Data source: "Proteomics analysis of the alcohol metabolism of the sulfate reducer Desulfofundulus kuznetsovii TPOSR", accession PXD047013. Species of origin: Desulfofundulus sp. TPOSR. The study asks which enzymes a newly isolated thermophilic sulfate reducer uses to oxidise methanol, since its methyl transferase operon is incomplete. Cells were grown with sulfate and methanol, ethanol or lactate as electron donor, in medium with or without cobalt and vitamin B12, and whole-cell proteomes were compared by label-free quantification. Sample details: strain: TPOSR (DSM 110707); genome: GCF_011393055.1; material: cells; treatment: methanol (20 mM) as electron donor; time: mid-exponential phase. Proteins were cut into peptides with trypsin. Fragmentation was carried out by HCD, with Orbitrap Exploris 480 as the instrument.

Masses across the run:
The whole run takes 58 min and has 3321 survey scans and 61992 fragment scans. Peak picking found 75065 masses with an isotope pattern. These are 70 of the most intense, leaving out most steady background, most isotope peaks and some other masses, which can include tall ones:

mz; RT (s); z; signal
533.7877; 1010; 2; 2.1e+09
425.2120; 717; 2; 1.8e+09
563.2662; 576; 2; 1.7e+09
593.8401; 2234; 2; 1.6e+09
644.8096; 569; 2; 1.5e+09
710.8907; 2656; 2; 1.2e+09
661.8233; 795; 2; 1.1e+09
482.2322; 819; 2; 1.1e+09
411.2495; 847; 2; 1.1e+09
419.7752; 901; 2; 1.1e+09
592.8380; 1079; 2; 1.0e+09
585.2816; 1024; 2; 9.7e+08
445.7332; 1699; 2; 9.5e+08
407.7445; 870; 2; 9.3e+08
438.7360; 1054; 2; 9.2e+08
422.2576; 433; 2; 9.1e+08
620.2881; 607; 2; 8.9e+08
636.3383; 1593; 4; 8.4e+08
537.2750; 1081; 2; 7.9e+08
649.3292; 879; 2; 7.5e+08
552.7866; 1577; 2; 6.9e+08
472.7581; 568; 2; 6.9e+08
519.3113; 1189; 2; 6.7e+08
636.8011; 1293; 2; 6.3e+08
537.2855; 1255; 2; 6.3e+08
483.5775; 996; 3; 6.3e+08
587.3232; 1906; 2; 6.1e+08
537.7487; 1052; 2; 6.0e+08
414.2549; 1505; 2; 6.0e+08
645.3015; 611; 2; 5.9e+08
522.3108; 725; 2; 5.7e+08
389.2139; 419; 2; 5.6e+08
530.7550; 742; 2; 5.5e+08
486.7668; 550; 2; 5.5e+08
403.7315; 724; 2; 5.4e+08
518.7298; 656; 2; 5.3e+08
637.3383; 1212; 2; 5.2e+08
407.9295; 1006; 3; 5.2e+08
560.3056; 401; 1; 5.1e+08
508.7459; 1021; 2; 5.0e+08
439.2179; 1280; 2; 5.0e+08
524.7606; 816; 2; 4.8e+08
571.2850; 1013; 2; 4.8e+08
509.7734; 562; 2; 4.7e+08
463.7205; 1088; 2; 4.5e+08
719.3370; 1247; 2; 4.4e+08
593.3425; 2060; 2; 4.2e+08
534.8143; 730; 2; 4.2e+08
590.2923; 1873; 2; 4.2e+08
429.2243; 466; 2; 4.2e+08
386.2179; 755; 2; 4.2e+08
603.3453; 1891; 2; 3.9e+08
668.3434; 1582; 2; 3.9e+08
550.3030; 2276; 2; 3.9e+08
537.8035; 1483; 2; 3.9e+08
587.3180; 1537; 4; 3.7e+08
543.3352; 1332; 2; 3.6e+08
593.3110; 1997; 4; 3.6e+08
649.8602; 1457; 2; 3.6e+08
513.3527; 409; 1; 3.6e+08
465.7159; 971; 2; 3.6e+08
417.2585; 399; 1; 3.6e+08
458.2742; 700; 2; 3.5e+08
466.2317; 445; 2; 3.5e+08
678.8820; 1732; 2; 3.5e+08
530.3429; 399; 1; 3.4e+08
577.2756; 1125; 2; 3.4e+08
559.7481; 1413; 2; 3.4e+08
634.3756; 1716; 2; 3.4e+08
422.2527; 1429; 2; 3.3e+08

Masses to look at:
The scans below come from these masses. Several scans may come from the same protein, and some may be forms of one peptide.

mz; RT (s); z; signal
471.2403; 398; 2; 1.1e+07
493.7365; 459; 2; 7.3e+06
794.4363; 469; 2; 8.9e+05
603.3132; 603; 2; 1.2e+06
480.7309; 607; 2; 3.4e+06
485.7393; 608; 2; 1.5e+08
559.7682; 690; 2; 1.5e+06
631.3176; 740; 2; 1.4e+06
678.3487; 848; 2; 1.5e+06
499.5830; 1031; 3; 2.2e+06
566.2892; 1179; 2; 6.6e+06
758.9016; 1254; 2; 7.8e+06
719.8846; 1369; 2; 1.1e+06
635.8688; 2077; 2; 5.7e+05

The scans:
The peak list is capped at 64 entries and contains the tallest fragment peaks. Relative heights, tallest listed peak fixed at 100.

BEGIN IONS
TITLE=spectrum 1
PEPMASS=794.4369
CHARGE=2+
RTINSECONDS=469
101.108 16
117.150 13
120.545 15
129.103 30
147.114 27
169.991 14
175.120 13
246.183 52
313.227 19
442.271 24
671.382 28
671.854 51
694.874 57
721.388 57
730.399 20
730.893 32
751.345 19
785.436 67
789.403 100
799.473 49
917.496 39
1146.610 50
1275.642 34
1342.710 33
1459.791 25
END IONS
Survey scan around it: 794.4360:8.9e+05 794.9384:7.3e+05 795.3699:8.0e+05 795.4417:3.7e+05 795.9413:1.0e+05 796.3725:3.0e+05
Fragment matches:
| m/z | ion |
|---|---|
| 147.114 | y1 |
| 246.183 | y2 |
| 789.403 | y7 |
| 917.496 | y8 |
| 1146.610 | y10 |
| 1275.642 | y11 |
| 694.874 | y12 2+ |
| 1459.791 | y13 |
| 730.399 | y13 2+ |
| 313.227 | b3 |
| 442.271 | b4 |
| 671.382 | b6 |
| 799.473 | b7 |
| 1342.710 | b12 |
| 671.854 | b12 2+ |
| 721.388 | b13 2+ |
| 129.103 | y1-H2O |
| 101.108 | a1 |
| 785.436 | parent-H2O 2+ |
Likeliest peptide: KALETQKPTSEEVK (confident)

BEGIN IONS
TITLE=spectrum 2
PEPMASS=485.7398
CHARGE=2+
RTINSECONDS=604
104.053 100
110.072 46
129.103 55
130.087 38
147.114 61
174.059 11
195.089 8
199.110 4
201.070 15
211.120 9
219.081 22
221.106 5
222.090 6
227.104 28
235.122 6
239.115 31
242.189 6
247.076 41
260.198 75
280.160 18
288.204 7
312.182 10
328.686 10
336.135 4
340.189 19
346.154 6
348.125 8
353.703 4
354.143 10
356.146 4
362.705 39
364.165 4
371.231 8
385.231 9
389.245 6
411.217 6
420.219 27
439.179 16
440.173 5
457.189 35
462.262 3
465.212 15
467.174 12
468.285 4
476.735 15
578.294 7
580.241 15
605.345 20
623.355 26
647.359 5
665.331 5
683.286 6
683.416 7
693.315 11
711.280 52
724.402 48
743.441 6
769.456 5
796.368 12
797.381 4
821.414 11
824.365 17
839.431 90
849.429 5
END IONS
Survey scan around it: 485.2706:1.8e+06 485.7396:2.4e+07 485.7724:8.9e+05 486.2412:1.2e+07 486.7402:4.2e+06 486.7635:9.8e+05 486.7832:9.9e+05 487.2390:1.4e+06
Fragment matches:
| m/z | ion |
|---|---|
| 147.114 | y1 |
| 260.198 | y2 |
| 389.245 | y3 |
| 623.355 | y5 |
| 312.182 | y5 2+ |
| 724.402 | y6 |
| 362.705 | y6 2+ |
| 839.431 | y7 |
| 420.219 | y7 2+ |
| 247.076 | b2 |
| 348.125 | b3 |
| 711.280 | b6 |
| 356.146 | b6 2+ |
| 824.365 | b7 |
| 129.103 | y1-H2O |
| 130.087 | y1-NH3 |
| 242.189 | y2-H2O |
| 371.231 | y3-H2O |
| 468.285 | y4-H2O |
| 605.345 | y5-H2O |
| 353.703 | y6-H2O 2+ |
| 821.414 | y7-H2O |
| 411.217 | y7-H2O 2+ |
| 467.174 | b4-H2O |
| 219.081 | a2 |
| 683.286 | a6 |
| 796.368 | a7 |
| 476.735 | parent-H2O 2+ |
| 199.110 | int(PE-CO) |
| 211.120 | int(TH-CO) |
| 221.106 | int(TH-H2O) |
| 227.104 | int(PE) |
| 235.122 | int(HP) |
| 239.115 | int(TH) |
| 336.135 | int(DTH-H2O) |
| 340.189 | int(PEI) |
| 346.154 | int(HPE-H2O) |
| 354.143 | int(DTH) |
| 364.165 | int(HPE) |
| 465.212 | int(THPE) |
| 104.053 | immonium M |
| 110.072 | immonium H |
Likeliest peptide: MDTHPEIK (confident)

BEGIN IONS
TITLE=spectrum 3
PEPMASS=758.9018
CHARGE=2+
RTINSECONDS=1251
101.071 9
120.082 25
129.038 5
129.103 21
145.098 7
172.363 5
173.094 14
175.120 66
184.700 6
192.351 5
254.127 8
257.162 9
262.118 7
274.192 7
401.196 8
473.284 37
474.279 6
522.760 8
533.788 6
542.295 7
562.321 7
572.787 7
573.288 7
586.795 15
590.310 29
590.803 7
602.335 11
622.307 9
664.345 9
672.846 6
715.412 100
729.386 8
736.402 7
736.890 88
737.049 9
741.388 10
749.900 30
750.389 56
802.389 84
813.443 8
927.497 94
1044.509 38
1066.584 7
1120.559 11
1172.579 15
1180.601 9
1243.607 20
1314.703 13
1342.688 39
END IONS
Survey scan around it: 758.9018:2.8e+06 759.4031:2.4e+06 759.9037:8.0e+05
Fragment matches:
| m/z | ion |
|---|---|
| 175.120 | y1 |
| 274.192 | y2 |
| 473.284 | y4 |
| 602.335 | y5 |
| 715.412 | y6 |
| 927.497 | y8 |
| 542.295 | y9 2+ |
| 672.846 | y11 2+ |
| 173.094 | b2 |
| 590.310 | b5 |
| 802.389 | b7 |
| 1044.509 | b9 |
| 522.760 | b9 2+ |
| 1172.579 | b10 |
| 586.795 | b10 2+ |
| 1243.607 | b11 |
| 622.307 | b11 2+ |
| 1342.688 | b12 |
| 257.162 | y2-NH3 |
| 1066.584 | y9-NH3 |
| 533.788 | y9-NH3 2+ |
| 1180.601 | y10-NH3 |
| 590.803 | y10-NH3 2+ |
| 664.345 | y11-NH3 2+ |
| 573.288 | b5-NH3 |
| 145.098 | a2 |
| 749.900 | parent-H2O 2+ |
| 750.389 | parent-NH3 2+ |
| 262.118 | int(FN) |
| 101.071 | immonium Q |
| 120.082 | immonium F |
Likeliest peptide: TAFNRPDLEQAVR (confident)

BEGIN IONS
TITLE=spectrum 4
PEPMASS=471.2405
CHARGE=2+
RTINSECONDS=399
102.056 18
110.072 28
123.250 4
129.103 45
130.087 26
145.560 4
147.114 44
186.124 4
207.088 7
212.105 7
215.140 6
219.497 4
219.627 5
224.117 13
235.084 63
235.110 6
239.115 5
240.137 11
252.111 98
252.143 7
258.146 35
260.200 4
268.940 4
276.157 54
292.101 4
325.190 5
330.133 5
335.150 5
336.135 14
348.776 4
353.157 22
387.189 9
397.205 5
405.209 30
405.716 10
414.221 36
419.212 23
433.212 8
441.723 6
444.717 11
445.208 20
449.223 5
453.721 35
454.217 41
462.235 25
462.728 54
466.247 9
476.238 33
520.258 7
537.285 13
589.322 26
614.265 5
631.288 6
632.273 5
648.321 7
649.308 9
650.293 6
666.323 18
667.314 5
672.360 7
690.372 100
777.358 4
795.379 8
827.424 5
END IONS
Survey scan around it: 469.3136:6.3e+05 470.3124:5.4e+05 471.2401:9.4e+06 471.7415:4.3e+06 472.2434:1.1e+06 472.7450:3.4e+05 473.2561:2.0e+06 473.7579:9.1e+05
Fragment matches:
| m/z | ion |
|---|---|
| 147.114 | y1 |
| 276.157 | y2 |
| 476.238 | y4 |
| 589.322 | y5 |
| 690.372 | y6 |
| 827.424 | y7 |
| 414.221 | y7 2+ |
| 252.111 | b2 |
| 353.157 | b3 |
| 466.247 | b4 |
| 537.285 | b5 |
| 666.323 | b6 |
| 795.379 | b7 |
| 129.103 | y1-H2O |
| 130.087 | y1-NH3 |
| 258.146 | y2-H2O |
| 387.189 | y3-H2O |
| 672.360 | y6-H2O |
| 405.209 | y7-H2O 2+ |
| 235.084 | b2-NH3 |
| 335.150 | b3-H2O |
| 336.135 | b3-NH3 |
| 449.223 | b4-NH3 |
| 520.258 | b5-NH3 |
| 648.321 | b6-H2O |
| 649.308 | b6-NH3 |
| 777.358 | b7-H2O |
| 224.117 | a2 |
| 462.235 | parent-H2O 2+ |
| 462.728 | parent-NH3 2+ |
| 215.140 | int(TI) |
| 239.115 | int(HT) |
| 330.133 | int(AEE) |
| 102.056 | immonium E |
| 110.072 | immonium H |
Likeliest peptide: NHTIAEEK (confident)

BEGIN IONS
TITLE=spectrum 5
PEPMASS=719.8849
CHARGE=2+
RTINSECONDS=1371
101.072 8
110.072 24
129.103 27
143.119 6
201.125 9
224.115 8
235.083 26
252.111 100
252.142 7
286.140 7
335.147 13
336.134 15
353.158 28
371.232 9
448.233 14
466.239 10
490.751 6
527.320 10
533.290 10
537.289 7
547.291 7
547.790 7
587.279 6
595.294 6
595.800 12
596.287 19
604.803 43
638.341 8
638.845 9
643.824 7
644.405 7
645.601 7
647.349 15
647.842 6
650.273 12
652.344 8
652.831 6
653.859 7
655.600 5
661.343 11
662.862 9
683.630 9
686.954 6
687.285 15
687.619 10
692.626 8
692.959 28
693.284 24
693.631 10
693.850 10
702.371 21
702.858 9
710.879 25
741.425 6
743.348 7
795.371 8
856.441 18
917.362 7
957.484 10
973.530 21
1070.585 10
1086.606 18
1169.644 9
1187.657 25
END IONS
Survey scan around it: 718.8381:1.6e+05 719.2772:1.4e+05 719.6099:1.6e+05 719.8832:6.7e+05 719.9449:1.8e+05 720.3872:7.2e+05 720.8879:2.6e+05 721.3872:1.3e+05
Relative to scan 4, the neutral mass is about 497.29 Da heavier. Recurring here: scan 4's b2, b3, b4, b5 and b7. Shifted by that mass, divided by the ion's charge: that scan's y1 to 644.405 (y6 here), y4 to 973.530 (y9 here), y5 to 1086.606 (y10 here), y6 to 1187.657 (y11 here), y7 2+ to 662.862 (y12 2+ here).
Fragment matches:
| m/z | ion |
|---|---|
| 644.405 | y6 |
| 973.530 | y9 |
| 1086.606 | y10 |
| 1187.657 | y11 |
| 662.862 | y12 2+ |
| 252.111 | b2 |
| 353.158 | b3 |
| 466.239 | b4 |
| 537.289 | b5 |
| 795.371 | b7 |
| 490.751 | b9 2+ |
| 547.291 | b10 2+ |
| 604.803 | b11 2+ |
| 661.343 | b12 2+ |
| 1169.644 | y11-H2O |
| 653.859 | y12-H2O 2+ |
| 235.083 | b2-NH3 |
| 335.147 | b3-H2O |
| 336.134 | b3-NH3 |
| 448.233 | b4-H2O |
| 595.800 | b11-H2O 2+ |
| 596.287 | b11-NH3 2+ |
| 652.344 | b12-H2O 2+ |
| 652.831 | b12-NH3 2+ |
| 224.115 | a2 |
| 710.879 | parent-H2O 2+ |
| 286.140 | int(GLD) |
| 110.072 | immonium H |
| 547.790 | b10 2+ 13C |
Likeliest peptide: NHTIAEEKGLDIV (confident)

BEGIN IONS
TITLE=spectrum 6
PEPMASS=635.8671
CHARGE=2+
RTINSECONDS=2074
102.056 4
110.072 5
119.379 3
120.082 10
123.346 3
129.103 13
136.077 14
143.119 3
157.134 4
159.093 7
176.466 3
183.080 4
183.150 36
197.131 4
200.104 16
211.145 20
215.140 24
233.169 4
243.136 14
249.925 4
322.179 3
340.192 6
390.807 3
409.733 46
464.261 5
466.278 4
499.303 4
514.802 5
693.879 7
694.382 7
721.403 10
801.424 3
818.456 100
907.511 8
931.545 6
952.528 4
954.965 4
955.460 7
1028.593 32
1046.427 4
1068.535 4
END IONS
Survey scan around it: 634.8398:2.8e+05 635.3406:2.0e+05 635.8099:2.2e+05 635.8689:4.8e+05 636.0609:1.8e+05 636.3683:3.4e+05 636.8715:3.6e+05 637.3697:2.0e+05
Fragment matches:
| m/z | ion |
|---|---|
| 464.261 | y4 |
| 721.403 | y7 |
| 818.456 | y8 |
| 409.733 | y8 2+ |
| 931.545 | y9 |
| 466.278 | y9 2+ |
| 1028.593 | y10 |
| 514.802 | y10 2+ |
| 243.136 | b2 |
| 340.192 | b3 |
| 694.382 | b7 |
| 801.424 | y8-NH3 |
| 322.179 | b3-H2O |
| 102.056 | a1 |
| 215.140 | a2 |
| 183.150 | int(IP-CO) |
| 211.145 | int(IP) |
| 120.082 | immonium F |
Likeliest peptide: EIPLPSGIAFAR (confident)

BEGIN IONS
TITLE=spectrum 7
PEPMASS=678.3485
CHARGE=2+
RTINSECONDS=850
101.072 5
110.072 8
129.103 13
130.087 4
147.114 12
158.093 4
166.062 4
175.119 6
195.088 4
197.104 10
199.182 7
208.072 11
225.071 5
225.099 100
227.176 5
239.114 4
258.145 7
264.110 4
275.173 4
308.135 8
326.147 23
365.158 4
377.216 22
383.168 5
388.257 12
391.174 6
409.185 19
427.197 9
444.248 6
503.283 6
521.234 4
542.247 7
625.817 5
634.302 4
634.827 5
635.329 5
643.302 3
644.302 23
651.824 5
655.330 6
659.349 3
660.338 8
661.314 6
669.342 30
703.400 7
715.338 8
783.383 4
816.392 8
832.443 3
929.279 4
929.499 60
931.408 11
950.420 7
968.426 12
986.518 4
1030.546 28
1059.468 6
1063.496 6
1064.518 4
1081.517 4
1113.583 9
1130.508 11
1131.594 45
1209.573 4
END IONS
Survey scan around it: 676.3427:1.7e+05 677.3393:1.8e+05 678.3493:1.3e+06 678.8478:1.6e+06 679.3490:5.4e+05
Fragment matches:
| m/z | ion |
|---|---|
| 147.114 | y1 |
| 275.173 | y2 |
| 388.257 | y3 |
| 503.283 | y4 |
| 703.400 | y6 |
| 832.443 | y7 |
| 929.499 | y8 |
| 1030.546 | y9 |
| 1131.594 | y10 |
| 634.827 | y11 2+ |
| 225.099 | b2 |
| 326.147 | b3 |
| 427.197 | b4 |
| 968.426 | b9 |
| 1081.517 | b10 |
| 1209.573 | b11 |
| 129.103 | y1-H2O |
| 130.087 | y1-NH3 |
| 258.145 | y2-NH3 |
| 1113.583 | y10-H2O |
| 308.135 | b3-H2O |
| 409.185 | b4-H2O |
| 950.420 | b9-H2O |
| 197.104 | a2 |
| 669.342 | parent-H2O 2+ |
| 239.114 | int(HT) |
| 542.247 | int(PESLD) |
| 655.330 | int(PESLDL) |
| 101.072 | immonium Q |
| 110.072 | immonium H |
| 635.329 | y11 2+ 13C |
Likeliest peptide: SHTTPESLDLQK (confident)

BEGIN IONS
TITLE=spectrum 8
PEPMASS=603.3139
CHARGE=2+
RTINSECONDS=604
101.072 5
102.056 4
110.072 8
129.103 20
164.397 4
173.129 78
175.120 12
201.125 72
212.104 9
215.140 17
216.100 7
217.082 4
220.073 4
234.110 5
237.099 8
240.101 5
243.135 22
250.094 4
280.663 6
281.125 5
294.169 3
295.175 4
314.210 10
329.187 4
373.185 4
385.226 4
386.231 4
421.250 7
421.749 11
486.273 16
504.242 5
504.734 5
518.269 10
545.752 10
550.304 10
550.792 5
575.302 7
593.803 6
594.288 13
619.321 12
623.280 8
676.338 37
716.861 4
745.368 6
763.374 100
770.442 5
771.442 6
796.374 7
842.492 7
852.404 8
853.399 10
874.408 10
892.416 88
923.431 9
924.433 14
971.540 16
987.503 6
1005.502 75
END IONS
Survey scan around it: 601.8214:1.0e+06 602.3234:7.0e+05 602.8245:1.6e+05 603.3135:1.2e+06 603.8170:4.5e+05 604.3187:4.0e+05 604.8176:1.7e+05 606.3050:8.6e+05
Fragment matches:
| m/z | ion |
|---|---|
| 175.120 | y1 |
| 518.269 | y5 |
| 619.321 | y6 |
| 676.338 | y7 |
| 763.374 | y8 |
| 892.416 | y9 |
| 1005.502 | y10 |
| 201.125 | b2 |
| 314.210 | b3 |
| 745.368 | b8 |
| 373.185 | y8-H2O 2+ |
| 874.408 | y9-H2O |
| 173.129 | a2 |
| 215.140 | int(IE-CO) |
| 216.100 | int(TN) |
| 217.082 | int(ES) |
| 243.135 | int(IE) |
| 102.056 | immonium E |
Likeliest peptide: TVIESGTGTNAR (confident)

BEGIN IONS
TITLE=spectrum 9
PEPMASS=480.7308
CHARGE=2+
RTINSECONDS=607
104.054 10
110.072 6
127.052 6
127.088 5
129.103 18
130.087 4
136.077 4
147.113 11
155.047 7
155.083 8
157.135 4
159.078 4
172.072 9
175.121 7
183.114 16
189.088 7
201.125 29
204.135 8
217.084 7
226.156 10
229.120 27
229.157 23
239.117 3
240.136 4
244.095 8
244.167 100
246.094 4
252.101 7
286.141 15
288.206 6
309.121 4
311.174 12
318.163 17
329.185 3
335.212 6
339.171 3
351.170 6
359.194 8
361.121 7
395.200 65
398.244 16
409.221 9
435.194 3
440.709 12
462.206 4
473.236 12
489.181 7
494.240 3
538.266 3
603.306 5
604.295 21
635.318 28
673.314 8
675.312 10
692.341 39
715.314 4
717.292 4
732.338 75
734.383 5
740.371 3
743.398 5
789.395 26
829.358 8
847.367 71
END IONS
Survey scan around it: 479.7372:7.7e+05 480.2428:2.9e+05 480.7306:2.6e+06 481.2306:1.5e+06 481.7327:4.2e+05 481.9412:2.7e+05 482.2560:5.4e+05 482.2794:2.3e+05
Fragment matches:
| m/z | ion |
|---|---|
| 147.113 | y1 |
| 244.167 | y2 |
| 359.194 | y3 |
| 473.236 | y4 |
| 675.312 | y6 |
| 732.338 | y7 |
| 847.367 | y8 |
| 229.120 | b2 |
| 286.141 | b3 |
| 717.292 | b7 |
| 129.103 | y1-H2O |
| 130.087 | y1-NH3 |
| 226.156 | y2-H2O |
| 715.314 | y7-NH3 |
| 829.358 | y8-H2O |
| 339.171 | b4-H2O |
| 201.125 | a2 |
| 244.095 | int(DGA) |
| 246.094 | int(MN) |
| 361.121 | int(MND) |
| 104.054 | immonium M |
Likeliest peptide: LDGAMNDPK (confident)

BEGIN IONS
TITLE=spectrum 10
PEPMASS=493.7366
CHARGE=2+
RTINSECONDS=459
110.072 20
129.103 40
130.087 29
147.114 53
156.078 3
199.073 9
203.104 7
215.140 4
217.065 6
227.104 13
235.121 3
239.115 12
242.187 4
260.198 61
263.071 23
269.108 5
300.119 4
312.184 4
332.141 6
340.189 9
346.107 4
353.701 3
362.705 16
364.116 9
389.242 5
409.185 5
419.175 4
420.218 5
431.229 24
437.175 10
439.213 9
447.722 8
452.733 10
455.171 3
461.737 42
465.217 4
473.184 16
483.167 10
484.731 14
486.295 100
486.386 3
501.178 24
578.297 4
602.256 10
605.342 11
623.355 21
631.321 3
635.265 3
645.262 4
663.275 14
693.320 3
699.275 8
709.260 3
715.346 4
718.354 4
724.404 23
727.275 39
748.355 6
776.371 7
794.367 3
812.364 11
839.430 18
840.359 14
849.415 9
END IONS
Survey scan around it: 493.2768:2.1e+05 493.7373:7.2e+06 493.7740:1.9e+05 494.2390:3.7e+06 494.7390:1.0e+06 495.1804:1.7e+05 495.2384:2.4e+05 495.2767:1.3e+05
Compared with scan 2, the neutral mass is about 15.99 Da heavier. Shared peaks include scan 2's y2, y3, y5, y5 2+, y6, y6 2+, y7 and y7 2+. Shifted by that mass: scan 2's b2 to 263.071, b3 to 364.116, b6 to 727.275, b7 to 840.359.
Fragment matches:
| m/z | ion |
|---|---|
| 147.114 | y1 |
| 260.198 | y2 |
| 389.242 | y3 |
| 486.295 | y4 |
| 623.355 | y5 |
| 312.184 | y5 2+ |
| 724.404 | y6 |
| 362.705 | y6 2+ |
| 839.430 | y7 |
| 420.218 | y7 2+ |
| 263.071 | b2 |
| 364.116 | b3 |
| 501.178 | b4 |
| 727.275 | b6 |
| 840.359 | b7 |
| 129.103 | y1-H2O |
| 130.087 | y1-NH3 |
| 242.187 | y2-H2O |
| 605.342 | y5-H2O |
| 353.701 | y6-H2O 2+ |
| 199.073 | b2-CH4SO |
| 300.119 | b3-CH4SO |
| 346.107 | b3-H2O |
| 483.167 | b4-H2O |
| 663.275 | b6-CH4SO |
| 709.260 | b6-H2O |
| 473.184 | a4 |
| 699.275 | a6 |
| 812.364 | a7 |
| 461.737 | parent-CH4SO 2+ |
| 484.731 | parent-H2O 2+ |
| 227.104 | int(PE) |
| 235.121 | int(HP) |
| 239.115 | int(TH) |
| 340.189 | int(PEI) |
| 110.072 | immonium H |
Likeliest peptide: M[Oxidation]DTHPEIK (confident)

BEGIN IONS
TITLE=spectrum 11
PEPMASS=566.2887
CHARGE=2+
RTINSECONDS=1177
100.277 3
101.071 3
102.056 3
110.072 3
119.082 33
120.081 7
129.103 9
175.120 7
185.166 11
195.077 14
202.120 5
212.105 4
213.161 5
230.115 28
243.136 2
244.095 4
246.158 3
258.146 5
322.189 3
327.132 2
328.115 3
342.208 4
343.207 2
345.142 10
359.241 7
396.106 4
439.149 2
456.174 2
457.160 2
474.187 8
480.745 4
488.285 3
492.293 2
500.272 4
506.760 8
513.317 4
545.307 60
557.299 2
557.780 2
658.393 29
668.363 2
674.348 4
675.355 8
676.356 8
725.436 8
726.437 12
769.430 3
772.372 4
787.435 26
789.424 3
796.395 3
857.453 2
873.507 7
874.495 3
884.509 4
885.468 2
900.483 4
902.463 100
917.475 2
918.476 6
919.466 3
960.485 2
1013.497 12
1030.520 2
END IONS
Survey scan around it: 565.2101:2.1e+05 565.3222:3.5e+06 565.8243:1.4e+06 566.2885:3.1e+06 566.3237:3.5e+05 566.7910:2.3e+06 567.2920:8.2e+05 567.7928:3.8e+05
Fragment matches:
| m/z | ion |
|---|---|
| 175.120 | y1 |
| 246.158 | y2 |
| 359.241 | y3 |
| 488.285 | y4 |
| 545.307 | y5 |
| 658.393 | y6 |
| 787.435 | y7 |
| 902.463 | y8 |
| 1030.520 | y9 |
| 230.115 | b2 |
| 345.142 | b3 |
| 474.187 | b4 |
| 769.430 | y7-H2O |
| 1013.497 | y9-NH3 |
| 506.760 | y9-H2O 2+ |
| 212.105 | b2-H2O |
| 327.132 | b3-H2O |
| 328.115 | b3-NH3 |
| 456.174 | b4-H2O |
| 457.160 | b4-NH3 |
| 202.120 | a2 |
| 557.780 | parent-NH3 2+ |
| 243.136 | int(EI) |
| 244.095 | int(QD) |
| 101.071 | immonium Q |
| 102.056 | immonium E |
Likeliest peptide: TQDEIGELAR (confident)

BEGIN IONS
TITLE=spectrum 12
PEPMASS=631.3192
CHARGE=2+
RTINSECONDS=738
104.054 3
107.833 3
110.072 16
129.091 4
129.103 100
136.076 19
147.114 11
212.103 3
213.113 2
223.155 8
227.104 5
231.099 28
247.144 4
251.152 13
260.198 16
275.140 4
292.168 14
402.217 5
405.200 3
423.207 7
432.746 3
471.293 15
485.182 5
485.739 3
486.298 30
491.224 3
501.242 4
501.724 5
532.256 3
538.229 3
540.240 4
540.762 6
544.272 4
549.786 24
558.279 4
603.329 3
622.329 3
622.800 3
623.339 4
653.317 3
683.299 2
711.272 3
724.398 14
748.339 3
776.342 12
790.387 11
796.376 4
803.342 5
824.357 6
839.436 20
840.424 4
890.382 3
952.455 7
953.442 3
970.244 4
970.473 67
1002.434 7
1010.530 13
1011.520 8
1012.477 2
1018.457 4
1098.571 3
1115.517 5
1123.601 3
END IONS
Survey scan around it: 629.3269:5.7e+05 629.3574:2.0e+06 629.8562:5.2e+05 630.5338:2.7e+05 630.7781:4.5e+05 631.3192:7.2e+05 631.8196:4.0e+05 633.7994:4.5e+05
Relative to scan 2, the neutral mass is about 291.16 Da heavier. Shared peaks include scan 2's y1, y2, y6 and y7. Shifted by that mass, divided by the ion's charge: scan 2's b2 to 538.229 (b4 here), b6 to 1002.434 (b8 here), b6 2+ to 501.724 (b8 2+ here), b7 to 1115.517 (b9 here).
Fragment matches:
| m/z | ion |
|---|---|
| 147.114 | y1 |
| 260.198 | y2 |
| 486.298 | y4 |
| 623.339 | y5 |
| 724.398 | y6 |
| 839.436 | y7 |
| 970.473 | y8 |
| 485.739 | y8 2+ |
| 1098.571 | y9 |
| 549.786 | y9 2+ |
| 292.168 | b2 |
| 423.207 | b3 |
| 538.229 | b4 |
| 776.342 | b6 |
| 1002.434 | b8 |
| 501.724 | b8 2+ |
| 1115.517 | b9 |
| 129.103 | y1-H2O |
| 952.455 | y8-H2O |
| 953.442 | y8-NH3 |
| 275.140 | b2-NH3 |
| 405.200 | b3-H2O |
| 622.800 | parent-NH3 2+ |
| 227.104 | int(PE) |
| 485.182 | int(MDTH) |
| 104.054 | immonium M |
| 110.072 | immonium H |
| 136.076 | immonium Y |
Likeliest peptide: YKMDTHPEIK (confident)

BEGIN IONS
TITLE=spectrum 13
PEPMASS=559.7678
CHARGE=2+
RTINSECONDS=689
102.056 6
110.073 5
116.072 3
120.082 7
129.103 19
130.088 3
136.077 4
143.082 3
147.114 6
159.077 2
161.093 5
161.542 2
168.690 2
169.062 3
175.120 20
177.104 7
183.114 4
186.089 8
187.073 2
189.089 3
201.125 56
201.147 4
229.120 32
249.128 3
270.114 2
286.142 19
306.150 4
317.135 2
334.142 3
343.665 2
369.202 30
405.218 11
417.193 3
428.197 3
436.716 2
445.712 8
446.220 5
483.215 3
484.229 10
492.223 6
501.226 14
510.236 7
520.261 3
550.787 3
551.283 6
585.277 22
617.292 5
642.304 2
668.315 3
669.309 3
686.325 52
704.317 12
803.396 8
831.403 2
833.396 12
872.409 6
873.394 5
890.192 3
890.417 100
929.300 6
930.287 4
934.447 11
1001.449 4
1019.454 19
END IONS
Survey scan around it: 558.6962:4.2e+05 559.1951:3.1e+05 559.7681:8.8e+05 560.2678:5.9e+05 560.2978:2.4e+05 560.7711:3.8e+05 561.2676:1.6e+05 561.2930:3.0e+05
Fragment matches:
| m/z | ion |
|---|---|
| 175.120 | y1 |
| 369.202 | y3 |
| 484.229 | y4 |
| 585.277 | y5 |
| 686.325 | y6 |
| 343.665 | y6 2+ |
| 833.396 | y7 |
| 890.417 | y8 |
| 445.712 | y8 2+ |
| 1019.454 | y9 |
| 510.236 | y9 2+ |
| 229.120 | b2 |
| 286.142 | b3 |
| 668.315 | y6-H2O |
| 872.409 | y8-H2O |
| 873.394 | y8-NH3 |
| 1001.449 | y9-H2O |
| 501.226 | y9-H2O 2+ |
| 617.292 | b6-H2O |
| 201.125 | a2 |
| 159.077 | int(EG-CO) |
| 169.062 | int(EG-H2O) |
| 187.073 | int(EG) |
| 334.142 | int(EGF) |
| 102.056 | immonium E |
| 110.073 | immonium H |
| 120.082 | immonium F |
Likeliest peptide: VEGFTTDGHR (confident)

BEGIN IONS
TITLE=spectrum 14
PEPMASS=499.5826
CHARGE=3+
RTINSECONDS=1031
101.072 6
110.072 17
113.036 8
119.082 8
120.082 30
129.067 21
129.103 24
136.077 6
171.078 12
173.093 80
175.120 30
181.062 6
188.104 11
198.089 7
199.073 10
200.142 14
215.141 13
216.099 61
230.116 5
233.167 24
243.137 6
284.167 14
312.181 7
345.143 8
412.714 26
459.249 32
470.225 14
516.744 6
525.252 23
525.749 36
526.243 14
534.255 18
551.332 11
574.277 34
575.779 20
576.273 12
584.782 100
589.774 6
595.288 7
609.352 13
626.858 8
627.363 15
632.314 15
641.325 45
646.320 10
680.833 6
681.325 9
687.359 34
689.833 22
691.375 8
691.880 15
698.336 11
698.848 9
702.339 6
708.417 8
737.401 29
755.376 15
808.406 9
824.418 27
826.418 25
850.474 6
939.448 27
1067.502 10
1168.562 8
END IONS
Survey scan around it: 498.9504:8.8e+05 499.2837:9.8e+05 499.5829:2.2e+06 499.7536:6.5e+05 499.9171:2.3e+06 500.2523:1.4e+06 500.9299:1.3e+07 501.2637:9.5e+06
Fragment matches:
| m/z | ion |
|---|---|
| 175.120 | y1 |
| 312.181 | y2 |
| 459.249 | y3 |
| 574.277 | y4 |
| 687.359 | y5 |
| 824.418 | y6 |
| 412.714 | y6 2+ |
| 939.448 | y7 |
| 470.225 | y7 2+ |
| 1067.502 | y8 |
| 534.255 | y8 2+ |
| 1168.562 | y9 |
| 584.782 | y9 2+ |
| 641.325 | y10 2+ |
| 698.336 | y11 2+ |
| 216.099 | b2 |
| 525.252 | y8-H2O 2+ |
| 525.749 | y8-NH3 2+ |
| 575.779 | y9-H2O 2+ |
| 576.273 | y9-NH3 2+ |
| 632.314 | y10-H2O 2+ |
| 689.833 | y11-NH3 2+ |
| 198.089 | b2-H2O |
| 199.073 | b2-NH3 |
| 188.104 | a2 |
| 215.141 | int(IT) |
| 230.116 | int(TQ) |
| 345.143 | int(TQD) |
| 101.072 | immonium Q |
| 110.072 | immonium H |
| 120.082 | immonium F |
Likeliest peptide: TNITQDHLDFHR (confident)

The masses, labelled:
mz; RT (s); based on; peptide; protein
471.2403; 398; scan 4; NHTIAEEK; Heterodisulfide reductase subunit B (A0A1M6DMQ0)
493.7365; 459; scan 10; M[Oxidation]DTHPEIK; Heterodisulfide reductase subunit B (A0A1M6DMQ0)
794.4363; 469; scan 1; KALETQKPTSEEVK; histidine kinase (A0A1M6CFJ7)
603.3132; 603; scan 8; TVIESGTGTNAR; Penicillin-binding protein 1A (A0A1M6F5J0)
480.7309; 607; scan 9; LDGAMNDPK; histidine kinase (A0A1M6CFJ7)
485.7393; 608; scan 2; MDTHPEIK; Heterodisulfide reductase subunit B (A0A1M6DMQ0)
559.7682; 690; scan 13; VEGFTTDGHR; murE
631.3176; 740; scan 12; YKMDTHPEIK; Heterodisulfide reductase subunit B (A0A1M6DMQ0)
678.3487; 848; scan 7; SHTTPESLDLQK; murE
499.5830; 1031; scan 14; TNITQDHLDFHR; murE
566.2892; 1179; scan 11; TQDEIGELAR; histidine kinase (A0A1M6CFJ7)
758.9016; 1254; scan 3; TAFNRPDLEQAVR; Heterodisulfide reductase subunit B (A0A1M6DMQ0)
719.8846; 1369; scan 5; NHTIAEEKGLDIV; Heterodisulfide reductase subunit B (A0A1M6DMQ0)
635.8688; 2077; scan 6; EIPLPSGIAFAR; murE

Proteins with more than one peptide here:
- Scans 1, 9 and 11: 3 peptides of histidine kinase (SAMN02745219_00661, A0A1M6CFJ7, Desulfofundulus thermosubterraneus). These scans cover residues 87-96, 177-190 and 261-269 of its 463 residues.
- Scans 2, 3, 4, 5, 10 and 12: 5 peptides of Heterodisulfide reductase subunit B (SAMN02745219_00973, A0A1M6DMQ0, Desulfofundulus thermosubterraneus). These scans cover residues 11-23, 63-75 and 90-99 of its 296 residues.
- Scans 6, 7, 13 and 14: 4 peptides of UDP-N-acetylmuramoyl-L-alanyl-D-glutamate--2,6-diaminopimelate ligase (murE, A0A1M6CC27, Desulfofundulus thermosubterraneus). These scans cover residues 41-50, 68-79, 149-160 and 198-209 of its 493 residues.